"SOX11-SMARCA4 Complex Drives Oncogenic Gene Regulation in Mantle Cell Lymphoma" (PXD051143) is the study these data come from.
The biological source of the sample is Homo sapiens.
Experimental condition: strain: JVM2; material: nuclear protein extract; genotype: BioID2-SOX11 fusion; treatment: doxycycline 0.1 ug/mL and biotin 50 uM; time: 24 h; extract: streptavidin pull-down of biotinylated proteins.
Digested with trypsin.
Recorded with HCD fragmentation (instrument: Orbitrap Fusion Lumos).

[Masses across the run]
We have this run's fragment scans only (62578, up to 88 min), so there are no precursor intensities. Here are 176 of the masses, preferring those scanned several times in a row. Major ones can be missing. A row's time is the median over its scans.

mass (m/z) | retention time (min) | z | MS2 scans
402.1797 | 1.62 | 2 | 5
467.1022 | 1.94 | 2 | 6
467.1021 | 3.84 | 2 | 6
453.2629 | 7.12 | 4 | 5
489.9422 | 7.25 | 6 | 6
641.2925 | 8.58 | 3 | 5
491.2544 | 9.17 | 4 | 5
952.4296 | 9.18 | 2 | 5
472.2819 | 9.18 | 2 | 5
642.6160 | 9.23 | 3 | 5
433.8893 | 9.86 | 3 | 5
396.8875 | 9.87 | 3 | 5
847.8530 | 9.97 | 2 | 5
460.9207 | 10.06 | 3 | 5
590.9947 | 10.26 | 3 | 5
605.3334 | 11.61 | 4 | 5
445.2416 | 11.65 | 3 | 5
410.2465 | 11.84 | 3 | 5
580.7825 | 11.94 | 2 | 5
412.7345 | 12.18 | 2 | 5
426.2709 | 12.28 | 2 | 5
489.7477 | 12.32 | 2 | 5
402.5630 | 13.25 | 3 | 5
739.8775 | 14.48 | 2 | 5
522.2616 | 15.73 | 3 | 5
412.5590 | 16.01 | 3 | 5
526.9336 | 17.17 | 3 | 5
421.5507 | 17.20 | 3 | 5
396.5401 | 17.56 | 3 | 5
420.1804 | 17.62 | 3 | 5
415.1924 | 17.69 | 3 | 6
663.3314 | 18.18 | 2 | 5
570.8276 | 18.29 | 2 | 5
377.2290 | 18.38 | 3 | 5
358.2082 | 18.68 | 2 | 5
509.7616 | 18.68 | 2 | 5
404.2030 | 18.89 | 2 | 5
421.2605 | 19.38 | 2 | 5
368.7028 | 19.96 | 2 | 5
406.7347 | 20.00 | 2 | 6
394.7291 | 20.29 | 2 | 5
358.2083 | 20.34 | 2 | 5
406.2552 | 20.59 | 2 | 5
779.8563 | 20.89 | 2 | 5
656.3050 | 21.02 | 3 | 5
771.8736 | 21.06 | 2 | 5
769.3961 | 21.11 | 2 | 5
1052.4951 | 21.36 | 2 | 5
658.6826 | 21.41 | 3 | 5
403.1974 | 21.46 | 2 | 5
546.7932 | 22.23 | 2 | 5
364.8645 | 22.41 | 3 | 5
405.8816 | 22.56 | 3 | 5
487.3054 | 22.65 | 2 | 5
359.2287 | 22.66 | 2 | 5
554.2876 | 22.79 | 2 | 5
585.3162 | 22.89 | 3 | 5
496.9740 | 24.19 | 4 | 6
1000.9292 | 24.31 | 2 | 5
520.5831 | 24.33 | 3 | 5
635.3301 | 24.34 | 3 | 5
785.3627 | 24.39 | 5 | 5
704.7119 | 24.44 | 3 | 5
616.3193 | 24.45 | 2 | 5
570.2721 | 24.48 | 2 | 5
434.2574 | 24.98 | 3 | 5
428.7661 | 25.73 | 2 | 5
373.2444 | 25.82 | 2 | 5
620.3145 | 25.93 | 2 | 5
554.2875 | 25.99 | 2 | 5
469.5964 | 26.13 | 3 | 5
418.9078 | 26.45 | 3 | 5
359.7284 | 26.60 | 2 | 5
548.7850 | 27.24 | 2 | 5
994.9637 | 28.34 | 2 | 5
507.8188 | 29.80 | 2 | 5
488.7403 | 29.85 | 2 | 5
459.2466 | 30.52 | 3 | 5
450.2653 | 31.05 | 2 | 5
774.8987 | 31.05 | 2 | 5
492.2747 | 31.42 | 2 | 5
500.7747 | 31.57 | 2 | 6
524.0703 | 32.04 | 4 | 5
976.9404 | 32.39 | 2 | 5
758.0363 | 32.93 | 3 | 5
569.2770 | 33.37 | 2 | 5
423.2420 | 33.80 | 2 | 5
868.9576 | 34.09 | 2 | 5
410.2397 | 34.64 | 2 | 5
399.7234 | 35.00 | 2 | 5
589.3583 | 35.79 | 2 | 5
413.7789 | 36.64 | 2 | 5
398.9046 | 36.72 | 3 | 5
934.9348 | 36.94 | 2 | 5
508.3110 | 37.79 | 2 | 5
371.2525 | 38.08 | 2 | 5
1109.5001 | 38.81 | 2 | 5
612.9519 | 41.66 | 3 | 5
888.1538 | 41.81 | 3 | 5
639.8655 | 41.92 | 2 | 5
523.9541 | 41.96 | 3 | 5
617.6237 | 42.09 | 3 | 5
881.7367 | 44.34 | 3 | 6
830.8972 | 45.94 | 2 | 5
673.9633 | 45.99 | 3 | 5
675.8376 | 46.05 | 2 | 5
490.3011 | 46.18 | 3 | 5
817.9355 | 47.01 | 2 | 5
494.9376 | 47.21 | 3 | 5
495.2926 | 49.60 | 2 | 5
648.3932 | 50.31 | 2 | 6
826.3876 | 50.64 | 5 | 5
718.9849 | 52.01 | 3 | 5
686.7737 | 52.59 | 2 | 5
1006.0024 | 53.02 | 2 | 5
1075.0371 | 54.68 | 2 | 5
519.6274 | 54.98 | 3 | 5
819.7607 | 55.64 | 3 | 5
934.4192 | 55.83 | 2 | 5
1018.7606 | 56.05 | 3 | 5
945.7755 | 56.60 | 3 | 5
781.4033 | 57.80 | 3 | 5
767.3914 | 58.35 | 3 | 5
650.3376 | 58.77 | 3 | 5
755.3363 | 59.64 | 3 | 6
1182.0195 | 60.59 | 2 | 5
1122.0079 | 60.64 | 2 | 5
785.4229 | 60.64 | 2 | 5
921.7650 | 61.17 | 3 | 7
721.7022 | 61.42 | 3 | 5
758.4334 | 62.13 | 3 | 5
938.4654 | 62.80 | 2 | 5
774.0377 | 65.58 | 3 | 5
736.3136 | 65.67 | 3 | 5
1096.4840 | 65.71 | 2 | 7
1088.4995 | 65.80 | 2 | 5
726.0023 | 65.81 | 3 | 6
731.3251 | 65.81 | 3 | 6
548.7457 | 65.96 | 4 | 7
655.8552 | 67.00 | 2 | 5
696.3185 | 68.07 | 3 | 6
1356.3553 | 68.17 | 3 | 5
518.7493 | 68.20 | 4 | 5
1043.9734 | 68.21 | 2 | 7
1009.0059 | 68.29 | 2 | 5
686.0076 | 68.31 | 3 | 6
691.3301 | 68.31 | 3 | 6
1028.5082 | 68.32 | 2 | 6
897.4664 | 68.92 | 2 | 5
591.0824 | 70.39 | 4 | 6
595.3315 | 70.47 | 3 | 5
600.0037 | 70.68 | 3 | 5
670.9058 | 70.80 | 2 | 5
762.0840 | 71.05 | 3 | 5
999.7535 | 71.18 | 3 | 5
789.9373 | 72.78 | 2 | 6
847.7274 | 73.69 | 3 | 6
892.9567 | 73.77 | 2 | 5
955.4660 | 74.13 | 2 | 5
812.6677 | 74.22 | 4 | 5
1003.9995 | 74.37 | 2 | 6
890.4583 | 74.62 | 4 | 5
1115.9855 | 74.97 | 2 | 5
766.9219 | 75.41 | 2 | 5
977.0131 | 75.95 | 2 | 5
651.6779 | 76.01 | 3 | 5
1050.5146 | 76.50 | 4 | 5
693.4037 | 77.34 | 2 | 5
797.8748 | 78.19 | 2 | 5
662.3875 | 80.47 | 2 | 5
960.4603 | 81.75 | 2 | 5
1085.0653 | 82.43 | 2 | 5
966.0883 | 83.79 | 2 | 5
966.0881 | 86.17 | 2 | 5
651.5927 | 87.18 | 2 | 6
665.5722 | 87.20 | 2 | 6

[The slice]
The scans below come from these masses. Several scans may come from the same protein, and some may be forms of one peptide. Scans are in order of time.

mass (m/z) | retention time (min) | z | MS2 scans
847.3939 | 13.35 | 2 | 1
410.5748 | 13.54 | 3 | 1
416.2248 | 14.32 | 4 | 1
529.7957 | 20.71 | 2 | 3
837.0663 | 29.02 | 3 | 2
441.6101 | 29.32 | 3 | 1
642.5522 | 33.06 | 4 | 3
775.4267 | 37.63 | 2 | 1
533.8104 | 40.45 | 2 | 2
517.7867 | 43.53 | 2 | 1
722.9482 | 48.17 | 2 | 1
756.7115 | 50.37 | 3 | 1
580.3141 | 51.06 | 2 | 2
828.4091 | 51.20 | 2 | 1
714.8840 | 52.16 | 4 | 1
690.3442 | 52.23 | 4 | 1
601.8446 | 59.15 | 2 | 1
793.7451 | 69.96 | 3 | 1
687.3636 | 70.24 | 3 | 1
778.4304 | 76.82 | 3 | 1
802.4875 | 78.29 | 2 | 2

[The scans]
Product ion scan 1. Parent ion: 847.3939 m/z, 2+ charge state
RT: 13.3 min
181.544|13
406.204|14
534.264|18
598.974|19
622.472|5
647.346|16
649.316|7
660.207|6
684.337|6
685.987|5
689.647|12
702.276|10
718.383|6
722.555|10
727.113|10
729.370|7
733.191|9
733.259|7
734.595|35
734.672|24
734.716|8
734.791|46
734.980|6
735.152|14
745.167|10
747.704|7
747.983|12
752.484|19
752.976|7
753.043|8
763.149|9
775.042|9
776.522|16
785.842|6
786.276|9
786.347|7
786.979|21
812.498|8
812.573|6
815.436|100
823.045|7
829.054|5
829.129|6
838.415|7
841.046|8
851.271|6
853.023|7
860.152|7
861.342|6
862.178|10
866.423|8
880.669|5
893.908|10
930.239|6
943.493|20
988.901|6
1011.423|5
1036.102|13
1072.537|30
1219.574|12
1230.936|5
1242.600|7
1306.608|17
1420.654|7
Peptide: SSVNSM(ox)EQPALQGSSR (firm, 99%)
Fragment assignments: 406.204 -> y4, 534.264 -> y5, 647.346 -> y6, 718.383 -> y7, 815.436 -> y8, 861.342 -> b8-H2O, 943.493 -> y9, 1072.537 -> y10, 1219.574 -> y11, 1242.600 -> y12-CH4SO, 1306.608 -> y12, 1420.654 -> y13

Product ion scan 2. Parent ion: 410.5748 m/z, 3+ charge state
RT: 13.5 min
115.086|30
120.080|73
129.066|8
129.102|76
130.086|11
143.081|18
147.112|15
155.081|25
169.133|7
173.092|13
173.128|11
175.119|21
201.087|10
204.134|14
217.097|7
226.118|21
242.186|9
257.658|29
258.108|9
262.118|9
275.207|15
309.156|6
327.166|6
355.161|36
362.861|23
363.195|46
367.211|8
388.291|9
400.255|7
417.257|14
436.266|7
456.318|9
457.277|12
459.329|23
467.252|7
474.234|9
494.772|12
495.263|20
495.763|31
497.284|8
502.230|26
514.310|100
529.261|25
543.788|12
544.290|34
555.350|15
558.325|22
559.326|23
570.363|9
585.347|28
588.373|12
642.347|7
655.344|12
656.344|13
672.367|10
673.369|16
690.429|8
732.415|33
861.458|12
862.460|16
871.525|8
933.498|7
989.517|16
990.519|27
Peptide: LKGDDLQ(deam)AIKK (good, 90%)
Fragment assignments: 129.102 -> y1-H2O, 130.086 -> y1-NH3, 147.112 -> y1, 242.186 -> b2, 275.207 -> y2, 388.291 -> y3, 459.329 -> y4, 494.772 -> y9²⁺, 529.261 -> b5, 588.373 -> y5, 642.347 -> b6

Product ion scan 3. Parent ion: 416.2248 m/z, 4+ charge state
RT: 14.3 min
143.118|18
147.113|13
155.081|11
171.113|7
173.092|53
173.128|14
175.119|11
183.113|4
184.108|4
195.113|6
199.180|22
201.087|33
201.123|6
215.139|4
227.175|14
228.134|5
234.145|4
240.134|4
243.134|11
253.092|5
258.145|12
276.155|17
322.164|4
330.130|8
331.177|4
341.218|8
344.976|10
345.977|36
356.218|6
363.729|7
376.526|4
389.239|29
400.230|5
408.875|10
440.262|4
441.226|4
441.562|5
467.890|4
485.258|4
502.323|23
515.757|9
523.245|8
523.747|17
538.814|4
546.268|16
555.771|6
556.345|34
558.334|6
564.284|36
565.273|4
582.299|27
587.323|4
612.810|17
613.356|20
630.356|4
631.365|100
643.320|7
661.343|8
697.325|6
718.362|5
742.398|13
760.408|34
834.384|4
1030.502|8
Peptide: LLNPPPPVHDPNHSK (firm, 99%)
Fragment assignments: 147.113 -> y1, 199.180 -> a2, 227.175 -> b2, 234.145 -> y2, 341.218 -> b3, 376.526 -> y10³⁺, 408.875 -> y11³⁺, 441.226 -> y12³⁺, 441.562 -> y12³⁺ 13C, 515.757 -> y9²⁺, 546.268 -> PPVHD internal, 555.771 -> y10-NH3²⁺, 564.284 -> y10²⁺, 565.273 -> y5-NH3, 582.299 -> y5, 612.810 -> y11²⁺, 643.320 -> PPPVHD internal, 697.325 -> y6, 718.362 -> y13²⁺, 834.384 -> y7, 1030.502 -> y9

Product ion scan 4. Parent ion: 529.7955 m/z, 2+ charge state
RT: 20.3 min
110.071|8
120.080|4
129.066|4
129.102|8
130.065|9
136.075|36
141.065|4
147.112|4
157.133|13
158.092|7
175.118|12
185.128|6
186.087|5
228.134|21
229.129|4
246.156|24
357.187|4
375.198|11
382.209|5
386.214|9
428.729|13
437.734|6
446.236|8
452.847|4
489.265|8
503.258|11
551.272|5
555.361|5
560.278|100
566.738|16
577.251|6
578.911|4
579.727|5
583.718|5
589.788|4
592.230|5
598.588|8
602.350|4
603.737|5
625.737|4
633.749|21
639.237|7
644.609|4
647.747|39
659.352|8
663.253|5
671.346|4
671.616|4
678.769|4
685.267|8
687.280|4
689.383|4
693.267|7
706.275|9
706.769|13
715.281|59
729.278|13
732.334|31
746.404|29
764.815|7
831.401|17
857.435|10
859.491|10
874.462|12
Peptide: ALQGSLGGVEK (good, 90%)
Fragment assignments: 129.102 -> y1-H2O, 147.112 -> y1, 157.133 -> a2, 185.128 -> b2, 428.729 -> y9-H2O²⁺, 437.734 -> y9²⁺, 489.265 -> y5, 602.350 -> y6, 689.383 -> y7, 746.404 -> y8, 857.435 -> y9-NH3, 874.462 -> y9

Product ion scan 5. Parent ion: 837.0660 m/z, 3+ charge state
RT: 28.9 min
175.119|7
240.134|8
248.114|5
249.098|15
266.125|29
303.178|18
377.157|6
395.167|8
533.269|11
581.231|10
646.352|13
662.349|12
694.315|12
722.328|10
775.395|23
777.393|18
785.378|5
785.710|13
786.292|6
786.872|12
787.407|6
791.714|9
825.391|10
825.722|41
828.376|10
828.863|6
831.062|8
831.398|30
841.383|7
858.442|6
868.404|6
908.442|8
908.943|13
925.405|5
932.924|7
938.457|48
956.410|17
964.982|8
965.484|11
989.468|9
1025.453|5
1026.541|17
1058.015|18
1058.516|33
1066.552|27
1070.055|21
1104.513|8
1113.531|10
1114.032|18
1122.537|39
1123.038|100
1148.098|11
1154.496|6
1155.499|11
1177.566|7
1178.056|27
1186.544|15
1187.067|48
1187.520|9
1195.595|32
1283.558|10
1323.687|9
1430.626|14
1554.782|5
Peptide: HQEGEIFDTEKEKYEITEQR (firm, 99%)
Fragment assignments: 175.119 -> y1, 248.114 -> b2-H2O, 249.098 -> b2-NH3, 266.125 -> b2, 303.178 -> y2, 377.157 -> b3-H2O, 395.167 -> b3, 533.269 -> y4, 581.231 -> b5, 646.352 -> y5, 662.349 -> y10²⁺, 694.315 -> b6, 722.328 -> b12²⁺, 775.395 -> y6, 777.393 -> y12²⁺, 831.062 -> p-H2O³⁺, 831.398 -> p-NH3³⁺, 841.383 -> b7, 908.442 -> y14²⁺, 908.943 -> y14²⁺ 13C, 938.457 -> y7, 956.410 -> b8, 964.982 -> y15²⁺, 965.484 -> y15²⁺ 13C, 1058.015 -> y17²⁺, 1058.516 -> y17²⁺ 13C, 1066.552 -> y8, 1113.531 -> y18-H2O²⁺, 1114.032 -> y18-NH3²⁺, 1122.537 -> y18²⁺, 1123.038 -> y18²⁺ 13C, 1178.056 -> y19-NH3²⁺, 1195.595 -> y9, 1323.687 -> y10

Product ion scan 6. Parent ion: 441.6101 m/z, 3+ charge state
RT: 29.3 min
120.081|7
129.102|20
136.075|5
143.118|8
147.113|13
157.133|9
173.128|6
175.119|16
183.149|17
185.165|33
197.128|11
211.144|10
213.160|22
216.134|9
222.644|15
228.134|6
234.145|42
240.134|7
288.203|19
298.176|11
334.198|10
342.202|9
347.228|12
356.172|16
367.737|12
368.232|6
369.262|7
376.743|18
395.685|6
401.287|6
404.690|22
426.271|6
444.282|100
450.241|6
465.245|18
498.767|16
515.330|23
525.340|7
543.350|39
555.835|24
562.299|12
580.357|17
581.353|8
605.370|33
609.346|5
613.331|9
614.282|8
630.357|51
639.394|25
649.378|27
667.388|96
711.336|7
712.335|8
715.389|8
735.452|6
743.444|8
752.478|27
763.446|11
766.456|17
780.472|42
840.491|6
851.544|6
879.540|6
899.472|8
Peptide: LVRPNSIVPLSK (firm, 99%)
Fragment assignments: 129.102 -> y1-H2O, 147.113 -> y1, 183.149 -> PL-CO internal, 185.165 -> a2, 197.128 -> VP internal, 211.144 -> PL internal, 213.160 -> b2, 216.134 -> y2-H2O, 222.644 -> y4²⁺, 234.145 -> y2, 298.176 -> PLS internal, 334.198 -> b6²⁺, 347.228 -> y3, 369.262 -> b3, 426.271 -> y4-H2O, 444.282 -> y4, 525.340 -> y5-H2O, 543.350 -> y5, 555.835 -> y10²⁺, 580.357 -> b5, 605.370 -> y11²⁺, 639.394 -> a6, 649.378 -> b6-H2O, 667.388 -> b6, 752.478 -> a7, 763.446 -> b7-NH3, 780.472 -> b7, 851.544 -> a8, 879.540 -> b8

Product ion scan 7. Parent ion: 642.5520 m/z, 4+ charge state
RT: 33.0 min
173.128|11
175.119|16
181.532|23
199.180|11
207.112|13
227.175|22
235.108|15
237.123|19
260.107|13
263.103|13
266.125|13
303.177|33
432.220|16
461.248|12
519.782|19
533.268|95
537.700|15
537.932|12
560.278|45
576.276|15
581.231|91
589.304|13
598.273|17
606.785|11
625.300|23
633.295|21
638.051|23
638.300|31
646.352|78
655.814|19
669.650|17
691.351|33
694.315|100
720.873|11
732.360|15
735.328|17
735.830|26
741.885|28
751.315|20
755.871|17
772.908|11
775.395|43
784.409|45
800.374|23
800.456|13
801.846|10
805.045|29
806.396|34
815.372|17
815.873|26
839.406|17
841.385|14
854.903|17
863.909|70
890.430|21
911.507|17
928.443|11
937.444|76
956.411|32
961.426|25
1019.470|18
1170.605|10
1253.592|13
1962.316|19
Relative to scan 5, the neutral mass is about 58.00 Da heavier. Recurring here: scan 5's b6, b7, b8, y1, y2, y4, y5 and y6. Shifted by that mass, divided by the ion's charge: scan 5's y9 to 1253.592, y10²⁺ to 691.351, y12²⁺ to 806.396, y14²⁺ to 937.444.
Peptide: HQEGEIFDTEKEK(cm)YEITEQR (fair, 65%); HQEGEIFDTEK(cm)EKYEITEQR (speculative, 10%); none of these (speculative, 25%)
The doubt is over which residue is modified.
Fragment assignments (top candidate): 175.119 -> y1, 235.108 -> FD-CO internal, 263.103 -> FD internal, 266.125 -> b2, 303.177 -> y2, 432.220 -> y3, 533.268 -> y4, 537.932 -> y12³⁺, 576.276 -> y13³⁺, 581.231 -> b5, 598.273 -> b14³⁺, 625.300 -> y14³⁺, 638.051 -> p-H2O⁴⁺, 638.300 -> p-NH3⁴⁺, 646.352 -> y5, 691.351 -> y10²⁺, 694.315 -> b6, 755.871 -> y11²⁺, 775.395 -> y6, 806.396 -> y12²⁺, 815.372 -> b13²⁺, 815.873 -> b13²⁺ 13C, 841.385 -> b7, 854.903 -> y13-H2O²⁺, 863.909 -> y13²⁺, 928.443 -> y14-H2O²⁺, 937.444 -> y14²⁺, 956.411 -> b8, 961.426 -> b15²⁺, 1253.592 -> y9

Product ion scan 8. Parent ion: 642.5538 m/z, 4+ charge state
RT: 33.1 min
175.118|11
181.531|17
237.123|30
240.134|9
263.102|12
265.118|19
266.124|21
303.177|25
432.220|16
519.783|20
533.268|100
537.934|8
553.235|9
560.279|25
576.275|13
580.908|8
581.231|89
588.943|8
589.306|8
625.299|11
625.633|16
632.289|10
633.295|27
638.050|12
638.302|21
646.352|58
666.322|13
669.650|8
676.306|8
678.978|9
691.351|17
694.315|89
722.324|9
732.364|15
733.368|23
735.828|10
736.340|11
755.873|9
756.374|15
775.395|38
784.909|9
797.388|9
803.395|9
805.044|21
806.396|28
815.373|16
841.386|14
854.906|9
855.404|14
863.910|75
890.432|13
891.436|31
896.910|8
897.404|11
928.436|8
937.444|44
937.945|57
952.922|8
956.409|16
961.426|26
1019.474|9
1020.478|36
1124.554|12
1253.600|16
Against scan 5, this peptide measures about 58.01 Da heavier. Recurring here: scan 5's b7, b8, b12²⁺, y1, y2, y4, y5 and y6. Shifted by that mass, divided by the ion's charge: scan 5's y8 to 1124.554, y9 to 1253.600, y10²⁺ to 691.351, y12²⁺ to 806.396, y14²⁺ to 937.444.
Peptide: HQEGEIFDTEKEK(cm)YEITEQR (fair, 75%); none of these (speculative, 25%)
Fragment assignments: 175.118 -> y1, 263.102 -> FD internal, 266.124 -> b2, 303.177 -> y2, 432.220 -> y3, 533.268 -> y4, 537.934 -> y12³⁺, 553.235 -> a5, 576.275 -> y13³⁺, 581.231 -> b5, 625.299 -> y14³⁺, 625.633 -> y14³⁺ 13C, 638.050 -> p-H2O⁴⁺, 638.302 -> p-NH3⁴⁺, 646.352 -> y5, 666.322 -> a6, 676.306 -> b6-H2O, 678.978 -> b16³⁺, 691.351 -> y10²⁺, 694.315 -> b6, 722.324 -> b12²⁺, 755.873 -> y11²⁺, 756.374 -> y11²⁺ 13C, 775.395 -> y6, 797.388 -> y12-H2O²⁺, 806.396 -> y12²⁺, 815.373 -> b13²⁺, 841.386 -> b7, 854.906 -> y13-H2O²⁺, 855.404 -> y13-NH3²⁺, 863.910 -> y13²⁺, 896.910 -> b14²⁺, 897.404 -> b14²⁺ 13C, 928.436 -> y14-H2O²⁺, 937.444 -> y14²⁺, 937.945 -> y14²⁺ 13C, 952.922 -> b15-NH3²⁺, 956.409 -> b8, 961.426 -> b15²⁺, 1124.554 -> y8, 1253.600 -> y9

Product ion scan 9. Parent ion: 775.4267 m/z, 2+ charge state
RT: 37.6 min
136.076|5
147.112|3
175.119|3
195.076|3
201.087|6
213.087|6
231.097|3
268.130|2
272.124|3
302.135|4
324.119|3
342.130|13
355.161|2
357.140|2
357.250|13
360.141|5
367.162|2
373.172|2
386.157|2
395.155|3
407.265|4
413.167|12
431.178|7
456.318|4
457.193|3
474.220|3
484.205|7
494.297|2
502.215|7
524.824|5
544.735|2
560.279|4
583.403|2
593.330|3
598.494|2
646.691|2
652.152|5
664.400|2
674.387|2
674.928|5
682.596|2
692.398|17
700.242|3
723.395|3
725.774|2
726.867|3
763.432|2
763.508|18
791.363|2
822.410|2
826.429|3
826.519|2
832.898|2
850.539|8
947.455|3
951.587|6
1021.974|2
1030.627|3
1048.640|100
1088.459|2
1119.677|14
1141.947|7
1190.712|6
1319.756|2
Peptide: ETEAAPTSPPIVPLK (firm, 99%)
Fragment assignments: 147.112 -> y1, 201.087 -> EA internal, 213.087 -> b2-H2O, 231.097 -> b2, 272.124 -> EAA internal, 302.135 -> TEA internal, 342.130 -> b3-H2O, 357.250 -> y3, 360.141 -> b3, 373.172 -> TEAA internal, 407.265 -> PPIV internal, 413.167 -> b4-H2O, 431.178 -> b4, 456.318 -> y4, 474.220 -> a5, 484.205 -> b5-H2O, 502.215 -> b5, 524.824 -> y10²⁺, 593.330 -> PTSPPI internal, 763.508 -> y7, 850.539 -> y8, 951.587 -> y9, 1030.627 -> y10-H2O, 1048.640 -> y10, 1119.677 -> y11, 1190.712 -> y12, 1319.756 -> y13

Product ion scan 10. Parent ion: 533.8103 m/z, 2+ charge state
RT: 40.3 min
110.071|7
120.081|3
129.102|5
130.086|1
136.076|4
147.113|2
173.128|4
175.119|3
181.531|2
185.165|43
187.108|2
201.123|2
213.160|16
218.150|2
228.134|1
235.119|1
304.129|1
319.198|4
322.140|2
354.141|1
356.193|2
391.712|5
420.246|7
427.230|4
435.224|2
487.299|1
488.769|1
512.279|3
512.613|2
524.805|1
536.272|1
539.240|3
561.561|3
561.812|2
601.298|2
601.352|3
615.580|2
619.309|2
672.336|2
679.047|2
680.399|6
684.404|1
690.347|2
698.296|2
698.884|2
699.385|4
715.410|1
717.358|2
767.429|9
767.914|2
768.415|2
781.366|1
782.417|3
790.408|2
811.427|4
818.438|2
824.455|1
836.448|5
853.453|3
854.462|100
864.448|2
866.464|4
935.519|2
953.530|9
Peptide: LVSSFLTTAK (firm, 99%)
Fragment assignments: 120.081 -> immonium F, 129.102 -> y1-H2O, 130.086 -> y1-NH3, 147.113 -> y1, 185.165 -> a2, 187.108 -> VS internal, 201.123 -> y2-NH3, 213.160 -> b2, 218.150 -> y2, 304.129 -> SSF-H2O internal, 319.198 -> y3, 322.140 -> SSF internal, 420.246 -> y4, 435.224 -> SSFL internal, 524.805 -> p-H2O²⁺, 680.399 -> y6, 767.429 -> y7, 836.448 -> y8-H2O, 854.462 -> y8, 935.519 -> y9-H2O, 953.530 -> y9

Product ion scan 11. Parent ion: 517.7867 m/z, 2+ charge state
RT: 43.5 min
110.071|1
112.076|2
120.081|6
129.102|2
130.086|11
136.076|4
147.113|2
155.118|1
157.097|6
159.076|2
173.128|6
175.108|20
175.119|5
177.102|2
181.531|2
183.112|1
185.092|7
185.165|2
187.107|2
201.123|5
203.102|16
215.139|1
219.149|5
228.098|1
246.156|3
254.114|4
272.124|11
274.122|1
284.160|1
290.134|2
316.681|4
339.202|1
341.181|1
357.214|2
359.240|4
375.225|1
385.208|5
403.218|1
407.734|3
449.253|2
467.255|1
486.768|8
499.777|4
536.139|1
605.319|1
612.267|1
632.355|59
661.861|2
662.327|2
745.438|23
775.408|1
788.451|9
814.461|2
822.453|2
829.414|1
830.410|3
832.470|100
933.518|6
Peptide: TTSILC(cam)LAR (firm, 99%)
Fragment assignments: 173.128 -> SI-CO internal, 175.108 -> a2, 175.119 -> y1, 183.112 -> SI-H2O internal, 185.092 -> b2-H2O, 201.123 -> SI internal, 203.102 -> b2, 246.156 -> y2, 272.124 -> b3-H2O, 274.122 -> LC(cam) internal, 290.134 -> b3, 316.681 -> y5²⁺, 359.240 -> y3, 375.225 -> a4, 385.208 -> b4-H2O, 403.218 -> b4, 407.734 -> y7-H2O²⁺, 632.355 -> y5, 745.438 -> y6, 814.461 -> y7-H2O, 832.470 -> y7, 933.518 -> y8

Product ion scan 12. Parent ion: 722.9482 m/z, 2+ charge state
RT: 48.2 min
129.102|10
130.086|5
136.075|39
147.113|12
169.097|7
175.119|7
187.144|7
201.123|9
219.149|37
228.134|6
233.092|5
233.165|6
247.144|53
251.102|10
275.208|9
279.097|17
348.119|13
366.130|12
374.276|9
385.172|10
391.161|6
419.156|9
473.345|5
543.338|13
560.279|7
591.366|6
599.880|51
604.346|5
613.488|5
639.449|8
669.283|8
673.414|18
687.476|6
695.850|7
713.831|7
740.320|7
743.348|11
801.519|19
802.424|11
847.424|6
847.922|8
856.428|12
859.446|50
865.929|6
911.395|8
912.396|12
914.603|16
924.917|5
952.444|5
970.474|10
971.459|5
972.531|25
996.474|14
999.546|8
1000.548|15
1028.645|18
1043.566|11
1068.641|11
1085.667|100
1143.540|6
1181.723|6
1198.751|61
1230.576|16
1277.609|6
Peptide: VFIGNLNTLVVKK (firm, 99%)
Fragment assignments: 129.102 -> y1-H2O, 130.086 -> y1-NH3, 147.113 -> y1, 219.149 -> a2, 228.134 -> NL internal, 247.144 -> b2, 275.208 -> y2, 374.276 -> y3, 473.345 -> y4, 543.338 -> y10²⁺, 591.366 -> y11-NH3²⁺, 599.880 -> y11²⁺, 673.414 -> y12²⁺, 687.476 -> y6, 801.519 -> y7, 914.603 -> y8, 1028.645 -> y9, 1068.641 -> y10-NH3, 1085.667 -> y10, 1181.723 -> y11-NH3, 1198.751 -> y11

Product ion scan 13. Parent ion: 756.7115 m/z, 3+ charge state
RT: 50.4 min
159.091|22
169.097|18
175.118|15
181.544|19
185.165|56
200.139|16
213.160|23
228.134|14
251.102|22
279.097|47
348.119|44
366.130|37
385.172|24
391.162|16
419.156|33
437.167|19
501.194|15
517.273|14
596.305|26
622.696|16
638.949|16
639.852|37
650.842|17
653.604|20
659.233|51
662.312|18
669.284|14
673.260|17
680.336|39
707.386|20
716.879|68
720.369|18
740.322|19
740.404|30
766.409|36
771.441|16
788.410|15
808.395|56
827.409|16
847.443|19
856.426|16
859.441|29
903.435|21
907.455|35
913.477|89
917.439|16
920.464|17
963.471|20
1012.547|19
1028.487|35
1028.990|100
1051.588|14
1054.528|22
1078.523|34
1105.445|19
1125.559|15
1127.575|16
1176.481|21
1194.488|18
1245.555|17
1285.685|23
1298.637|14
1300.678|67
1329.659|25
Peptide: IVGC(cam)SVHK(cm)GFAFVQYVNER (tentative, 45%); none of these (tentative, 55%)
Fragment assignments: 175.118 -> y1, 185.165 -> a2, 213.160 -> b2, 517.273 -> y4, 680.336 -> y5, 808.395 -> y6, 907.455 -> y7, 1028.487 -> y17²⁺, 1054.528 -> y8, 1125.559 -> y9, 1329.659 -> y11

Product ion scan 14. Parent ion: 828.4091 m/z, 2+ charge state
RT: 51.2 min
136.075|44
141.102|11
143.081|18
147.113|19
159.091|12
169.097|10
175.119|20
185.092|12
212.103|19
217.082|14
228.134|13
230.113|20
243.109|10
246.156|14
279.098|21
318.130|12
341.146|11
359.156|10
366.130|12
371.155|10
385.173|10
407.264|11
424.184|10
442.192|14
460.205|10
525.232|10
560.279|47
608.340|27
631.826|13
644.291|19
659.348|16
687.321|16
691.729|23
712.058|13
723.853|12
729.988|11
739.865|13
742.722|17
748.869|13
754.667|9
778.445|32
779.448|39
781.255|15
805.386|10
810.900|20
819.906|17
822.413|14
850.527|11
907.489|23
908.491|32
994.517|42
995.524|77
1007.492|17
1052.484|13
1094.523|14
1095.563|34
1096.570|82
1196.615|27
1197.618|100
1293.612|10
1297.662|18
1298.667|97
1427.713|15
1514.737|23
Peptide: AASETTTSEGLSNFLK (firm, 99%)
Fragment assignments: 143.081 -> b2, 147.113 -> y1, 212.103 -> b3-H2O, 230.113 -> b3, 318.130 -> SET internal, 341.146 -> b4-H2O, 359.156 -> b4, 407.264 -> y3, 442.192 -> b5-H2O, 460.205 -> b5, 608.340 -> y5, 644.291 -> b7-H2O, 778.445 -> y7, 907.489 -> y8, 994.517 -> y9, 1095.563 -> y10, 1196.615 -> y11, 1297.662 -> y12

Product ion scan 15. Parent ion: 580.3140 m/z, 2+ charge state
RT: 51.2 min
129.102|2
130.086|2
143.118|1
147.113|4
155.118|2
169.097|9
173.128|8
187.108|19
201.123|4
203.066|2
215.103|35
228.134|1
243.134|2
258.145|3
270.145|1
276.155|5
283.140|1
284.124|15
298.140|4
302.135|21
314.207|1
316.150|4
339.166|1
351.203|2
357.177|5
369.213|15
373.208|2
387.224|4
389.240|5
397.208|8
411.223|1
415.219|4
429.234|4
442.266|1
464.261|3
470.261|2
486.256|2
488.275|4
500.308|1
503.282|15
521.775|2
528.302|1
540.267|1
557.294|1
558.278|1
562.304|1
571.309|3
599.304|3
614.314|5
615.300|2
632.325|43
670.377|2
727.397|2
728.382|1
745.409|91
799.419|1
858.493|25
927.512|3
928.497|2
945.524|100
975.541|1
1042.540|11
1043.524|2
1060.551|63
Peptide: VDSLLENLEK (firm, 99%)
Fragment assignments: 129.102 -> y1-H2O, 130.086 -> y1-NH3, 147.113 -> y1, 173.128 -> SL-CO internal, 187.108 -> a2, 201.123 -> SL internal, 203.066 -> DS internal, 215.103 -> b2, 228.134 -> NL internal, 243.134 -> LE internal, 258.145 -> y2-H2O, 276.155 -> y2, 284.124 -> b3-H2O, 298.140 -> DSL-H2O internal, 302.135 -> b3, 314.207 -> SLL internal, 316.150 -> DSL internal, 339.166 -> LEN-H2O internal, 357.177 -> LEN internal, 373.208 -> y6²⁺, 387.224 -> a4, 389.240 -> y3, 397.208 -> b4-H2O, 415.219 -> b4, 429.234 -> DSLL internal, 464.261 -> y8-H2O²⁺, 470.261 -> LLEN internal, 486.256 -> y4-NH3, 500.308 -> a5, 503.282 -> y4, 521.775 -> y9-H2O²⁺, 528.302 -> b5, 571.309 -> p-H2O²⁺, 614.314 -> y5-H2O, 615.300 -> y5-NH3, 632.325 -> y5, 727.397 -> y6-H2O, 728.382 -> y6-NH3, 745.409 -> y6, 858.493 -> y7, 927.512 -> y8-H2O, 928.497 -> y8-NH3, 945.524 -> y8, 1042.540 -> y9-H2O, 1043.524 -> y9-NH3, 1060.551 -> y9

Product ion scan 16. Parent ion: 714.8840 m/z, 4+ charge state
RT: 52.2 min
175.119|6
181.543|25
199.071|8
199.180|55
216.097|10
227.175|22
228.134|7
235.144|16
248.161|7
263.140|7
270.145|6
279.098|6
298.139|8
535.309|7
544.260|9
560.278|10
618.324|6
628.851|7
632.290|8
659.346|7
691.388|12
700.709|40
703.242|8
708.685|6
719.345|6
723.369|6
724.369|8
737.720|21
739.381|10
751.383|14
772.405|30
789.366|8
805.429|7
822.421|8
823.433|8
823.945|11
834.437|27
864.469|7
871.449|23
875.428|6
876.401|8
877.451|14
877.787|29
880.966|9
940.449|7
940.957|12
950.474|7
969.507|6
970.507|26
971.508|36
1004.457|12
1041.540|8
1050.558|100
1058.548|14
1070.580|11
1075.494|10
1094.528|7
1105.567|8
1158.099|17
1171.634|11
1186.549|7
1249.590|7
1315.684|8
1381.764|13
Peptide: LIESVSQPLENHGAPIIGHISESLSTK (firm, 99%)
Fragment assignments: 199.180 -> a2, 216.097 -> SQ internal, 227.175 -> b2, 248.161 -> y2, 535.309 -> y5, 691.388 -> y13²⁺, 700.709 -> y20³⁺, 751.383 -> y7, 772.405 -> y22³⁺, 805.429 -> y23³⁺, 823.945 -> y16²⁺, 834.437 -> y24³⁺, 864.469 -> y8, 877.451 -> y25³⁺, 877.787 -> y25³⁺ 13C, 880.966 -> y17²⁺, 1050.558 -> y20²⁺, 1058.548 -> y10, 1158.099 -> y22²⁺, 1171.634 -> y11, 1315.684 -> y25²⁺, 1381.764 -> y13

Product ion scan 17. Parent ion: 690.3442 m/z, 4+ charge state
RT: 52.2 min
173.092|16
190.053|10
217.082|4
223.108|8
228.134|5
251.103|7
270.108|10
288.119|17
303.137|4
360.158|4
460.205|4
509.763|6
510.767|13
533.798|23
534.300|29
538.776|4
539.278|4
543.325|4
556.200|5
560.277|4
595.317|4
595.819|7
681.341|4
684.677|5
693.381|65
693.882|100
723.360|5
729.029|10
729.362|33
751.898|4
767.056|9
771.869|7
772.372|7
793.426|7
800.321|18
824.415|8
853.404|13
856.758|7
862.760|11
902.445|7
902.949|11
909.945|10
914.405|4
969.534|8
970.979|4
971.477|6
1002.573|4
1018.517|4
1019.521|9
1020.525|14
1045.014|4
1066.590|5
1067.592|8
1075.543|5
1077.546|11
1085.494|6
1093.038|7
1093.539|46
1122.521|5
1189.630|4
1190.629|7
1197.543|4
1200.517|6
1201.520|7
Peptide: TADTAIPFHSTDDPPRPTFDSLLSR picked at isotope +1 (good, 90%)
Fragment assignments: 173.092 -> b2, 270.108 -> b3-H2O, 288.119 -> b3, 460.205 -> b5, 509.763 -> y9-NH3²⁺, 539.278 -> y14³⁺, 693.381 -> y12²⁺, 693.882 -> y12²⁺ 13C, 729.029 -> y19³⁺, 729.362 -> y19³⁺ 13C, 853.404 -> b16-NH3²⁺, 902.445 -> y16²⁺, 902.949 -> y16²⁺ 13C, 970.979 -> y17²⁺, 971.477 -> y17²⁺ 13C, 1018.517 -> y9-NH3, 1019.521 -> y9-NH3 13C, 1093.038 -> y19²⁺, 1093.539 -> y19²⁺ 13C

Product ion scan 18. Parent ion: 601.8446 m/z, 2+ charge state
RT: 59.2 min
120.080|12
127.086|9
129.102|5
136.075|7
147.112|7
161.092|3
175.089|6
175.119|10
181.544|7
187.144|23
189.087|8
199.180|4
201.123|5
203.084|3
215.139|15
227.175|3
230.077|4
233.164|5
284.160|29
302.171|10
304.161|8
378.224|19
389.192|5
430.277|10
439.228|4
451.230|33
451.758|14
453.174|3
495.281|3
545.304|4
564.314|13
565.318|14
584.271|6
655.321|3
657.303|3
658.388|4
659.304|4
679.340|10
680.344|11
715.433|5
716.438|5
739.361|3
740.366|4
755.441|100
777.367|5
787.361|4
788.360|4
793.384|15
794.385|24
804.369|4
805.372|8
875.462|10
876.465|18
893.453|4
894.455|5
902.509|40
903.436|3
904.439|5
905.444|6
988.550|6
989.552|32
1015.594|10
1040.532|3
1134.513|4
Peptide: TLLC(cam)NLVEIK (good, 90%)
Fragment assignments: 129.102 -> y1-H2O, 147.112 -> y1, 187.144 -> a2, 215.139 -> b2, 715.433 -> y6, 875.462 -> y7, 988.550 -> y8

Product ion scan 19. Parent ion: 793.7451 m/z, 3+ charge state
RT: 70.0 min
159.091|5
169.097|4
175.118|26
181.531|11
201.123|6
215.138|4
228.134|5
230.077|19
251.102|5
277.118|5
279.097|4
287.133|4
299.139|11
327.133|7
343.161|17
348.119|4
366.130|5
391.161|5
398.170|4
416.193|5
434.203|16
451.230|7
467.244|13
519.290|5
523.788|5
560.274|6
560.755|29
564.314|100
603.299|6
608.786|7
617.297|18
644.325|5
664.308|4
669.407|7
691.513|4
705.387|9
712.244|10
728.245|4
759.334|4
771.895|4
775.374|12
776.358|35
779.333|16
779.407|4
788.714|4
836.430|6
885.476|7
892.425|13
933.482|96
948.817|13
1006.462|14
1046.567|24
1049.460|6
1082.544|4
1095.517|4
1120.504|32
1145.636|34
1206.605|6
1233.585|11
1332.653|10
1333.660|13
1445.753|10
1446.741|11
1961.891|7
Peptide: RGESSFDINNIVIPMSVAATTR picked at isotope +1 (firm, 99%)
Fragment assignments: 175.118 -> y1, 228.134 -> IN internal, 343.161 -> DIN internal, 467.244 -> y9²⁺, 519.290 -> y5, 523.788 -> y10²⁺, 560.755 -> b10²⁺, 564.314 -> y11-H2O²⁺, 608.786 -> b11-NH3²⁺, 617.297 -> b11²⁺, 664.308 -> b6, 705.387 -> y7, 771.895 -> b14²⁺, 779.333 -> b7, 836.430 -> y8, 892.425 -> b8, 933.482 -> y9, 1006.462 -> b9, 1046.567 -> y10, 1120.504 -> b10, 1145.636 -> y11, 1233.585 -> b11, 1332.653 -> b12, 1333.660 -> b12 13C, 1445.753 -> b13

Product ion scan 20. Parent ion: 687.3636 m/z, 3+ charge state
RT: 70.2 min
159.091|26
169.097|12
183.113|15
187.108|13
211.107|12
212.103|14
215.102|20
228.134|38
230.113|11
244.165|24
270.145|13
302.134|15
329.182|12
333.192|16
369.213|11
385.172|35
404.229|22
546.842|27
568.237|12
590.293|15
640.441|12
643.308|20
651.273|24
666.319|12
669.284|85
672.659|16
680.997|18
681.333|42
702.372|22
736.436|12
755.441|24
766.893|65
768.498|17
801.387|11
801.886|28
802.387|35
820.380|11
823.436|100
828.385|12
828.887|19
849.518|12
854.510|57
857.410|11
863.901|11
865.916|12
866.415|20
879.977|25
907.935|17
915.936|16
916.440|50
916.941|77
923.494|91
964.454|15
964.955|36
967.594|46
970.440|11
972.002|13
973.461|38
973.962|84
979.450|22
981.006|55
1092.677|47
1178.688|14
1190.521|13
Peptide: VDSLLENLEKIEKEQSK(cm) (speculative, 15%); VDSLLENLEKIEK(cm)EQSK (speculative, 10%); VDSLLENLEK(cm)IEKEQSK (speculative, 10%); none of these (fair, 65%)
The doubt is over which residue is modified.
Fragment assignments (top candidate): 187.108 -> a2, 215.102 -> b2, 302.134 -> b3, 702.372 -> y11²⁺, 766.893 -> y12²⁺, 823.436 -> y13²⁺, 879.977 -> y14²⁺, 923.494 -> y15²⁺, 972.002 -> y16-H2O²⁺, 981.006 -> y16²⁺

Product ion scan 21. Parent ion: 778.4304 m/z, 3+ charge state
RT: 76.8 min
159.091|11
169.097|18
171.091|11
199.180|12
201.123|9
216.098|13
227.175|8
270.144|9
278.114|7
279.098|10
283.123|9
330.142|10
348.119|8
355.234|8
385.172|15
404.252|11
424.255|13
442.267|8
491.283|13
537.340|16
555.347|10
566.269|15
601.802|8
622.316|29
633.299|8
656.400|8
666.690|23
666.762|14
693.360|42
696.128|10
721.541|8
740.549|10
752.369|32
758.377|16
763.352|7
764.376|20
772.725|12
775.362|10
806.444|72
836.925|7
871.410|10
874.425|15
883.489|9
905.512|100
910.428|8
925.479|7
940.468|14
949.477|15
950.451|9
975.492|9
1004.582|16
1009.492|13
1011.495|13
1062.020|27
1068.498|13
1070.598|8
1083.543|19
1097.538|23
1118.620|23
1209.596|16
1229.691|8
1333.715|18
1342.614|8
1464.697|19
Peptide: LIQSITGTSVSQNVVIAMSGISK (firm, 99%)
Fragment assignments: 199.180 -> a2, 201.123 -> SI internal, 216.098 -> QS internal, 227.175 -> b2, 330.142 -> SQN internal, 355.234 -> b3, 404.252 -> y4, 424.255 -> b4-H2O, 442.267 -> b4, 491.283 -> y5, 537.340 -> b5-H2O, 555.347 -> b5, 656.400 -> b6, 693.360 -> y7, 806.444 -> y8, 883.489 -> b9-H2O, 905.512 -> y9, 1004.582 -> y10, 1118.620 -> y11, 1333.715 -> y13

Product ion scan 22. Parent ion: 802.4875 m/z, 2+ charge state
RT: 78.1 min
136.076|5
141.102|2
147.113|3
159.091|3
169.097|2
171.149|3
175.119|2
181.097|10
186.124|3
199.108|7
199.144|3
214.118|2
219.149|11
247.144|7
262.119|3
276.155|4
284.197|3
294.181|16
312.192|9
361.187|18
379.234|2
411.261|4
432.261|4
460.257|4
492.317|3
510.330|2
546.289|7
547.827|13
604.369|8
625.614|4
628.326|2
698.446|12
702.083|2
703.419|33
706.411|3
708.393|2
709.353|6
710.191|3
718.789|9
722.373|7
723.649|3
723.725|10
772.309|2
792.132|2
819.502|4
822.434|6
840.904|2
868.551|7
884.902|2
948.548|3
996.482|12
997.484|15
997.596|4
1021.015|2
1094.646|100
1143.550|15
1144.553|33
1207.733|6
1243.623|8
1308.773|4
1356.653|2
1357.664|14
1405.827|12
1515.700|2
Peptide: VVPTLPEGLPVLLEK (firm, 99%)
Fragment assignments: 147.113 -> y1, 171.149 -> a2, 181.097 -> PT-H2O internal, 199.108 -> PT internal, 199.144 -> b2, 276.155 -> y2, 294.181 -> PTL-H2O internal, 312.192 -> PTL internal, 379.234 -> b4-H2O, 411.261 -> VPTL internal, 492.317 -> b5-H2O, 510.330 -> b5, 547.827 -> y10²⁺, 604.369 -> y11²⁺, 698.446 -> y6, 703.419 -> y13²⁺, 868.551 -> y8, 997.596 -> y9, 1094.646 -> y10, 1207.733 -> y11, 1308.773 -> y12, 1405.827 -> y13

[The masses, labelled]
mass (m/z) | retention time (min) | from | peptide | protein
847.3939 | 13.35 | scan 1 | SSVNSM(ox)EQPALQGSSR | KANSL1
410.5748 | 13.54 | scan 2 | LKGDDLQ(deam)AIKK | HNRNPC
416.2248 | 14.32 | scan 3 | LLNPPPPVHDPNHSK | KANSL1
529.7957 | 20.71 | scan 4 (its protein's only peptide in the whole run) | ALQGSLGGVEK | RNF40 (rests on one peptide)
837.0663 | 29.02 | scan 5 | HQEGEIFDTEKEKYEITEQR | RPL6
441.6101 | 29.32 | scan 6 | LVRPNSIVPLSK | KANSL1
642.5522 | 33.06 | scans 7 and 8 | HQEGEIFDTEKEK(cm)YEITEQR (uncertain) | RPL6, if the peptide is right
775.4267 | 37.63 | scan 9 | ETEAAPTSPPIVPLK | KANSL1
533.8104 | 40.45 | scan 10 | LVSSFLTTAK | KANSL1
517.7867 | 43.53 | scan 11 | TTSILC(cam)LAR | RFC2
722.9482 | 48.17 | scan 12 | VFIGNLNTLVVKK | HNRNPC (or a close relative)
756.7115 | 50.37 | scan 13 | IVGC(cam)SVHK(cm)GFAFVQYVNER (only a guess) | HNRNPC, if the peptide is right
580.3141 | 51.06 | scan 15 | VDSLLENLEK | HNRNPC (or a close relative)
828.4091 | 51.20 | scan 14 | AASETTTSEGLSNFLK | KANSL1
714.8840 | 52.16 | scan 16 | LIESVSQPLENHGAPIIGHISESLSTK | KANSL1
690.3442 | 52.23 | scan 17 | TADTAIPFHSTDDPPRPTFDSLLSR picked at isotope +1 | TADA2A
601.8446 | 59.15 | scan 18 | TLLC(cam)NLVEIK | UBN2
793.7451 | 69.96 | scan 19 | RGESSFDINNIVIPMSVAATTR picked at isotope +1 | KANSL1
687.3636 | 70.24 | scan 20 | VDSLLENLEKIEKEQSK(cm) (only a guess) | HNRNPC (or a close relative), if the peptide is right
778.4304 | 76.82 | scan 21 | LIQSITGTSVSQNVVIAMSGISK | TAF11
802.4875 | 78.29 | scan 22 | VVPTLPEGLPVLLEK | UBN2

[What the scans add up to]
- Scans 1, 3, 6, 9, 10, 14, 16 and 19: 8 peptides of KAT8 regulatory NSL complex subunit 1 (KANSL1, Q7Z3B3). These scans cover residues 232-247, 357-372, 511-537, 604-615, 726-735, 771-785, 855-876 and 1075-1089 of its 1105 residues.
- Scans 2, 12 and 15: 3 peptides of Heterogeneous nuclear ribonucleoproteins C1/C2 (HNRNPC, P07910). These scans cover residues 18-30, 188-198 and 207-216 of its 306 residues. 2 of the peptides could also come from a close relative. Scans 13 and 20 may belong here too.
- Scans 18 and 22: 2 peptides of Ubinuclein-2 (UBN2, Q6ZU65). These scans cover residues 444-458 and 611-620 of its 1347 residues.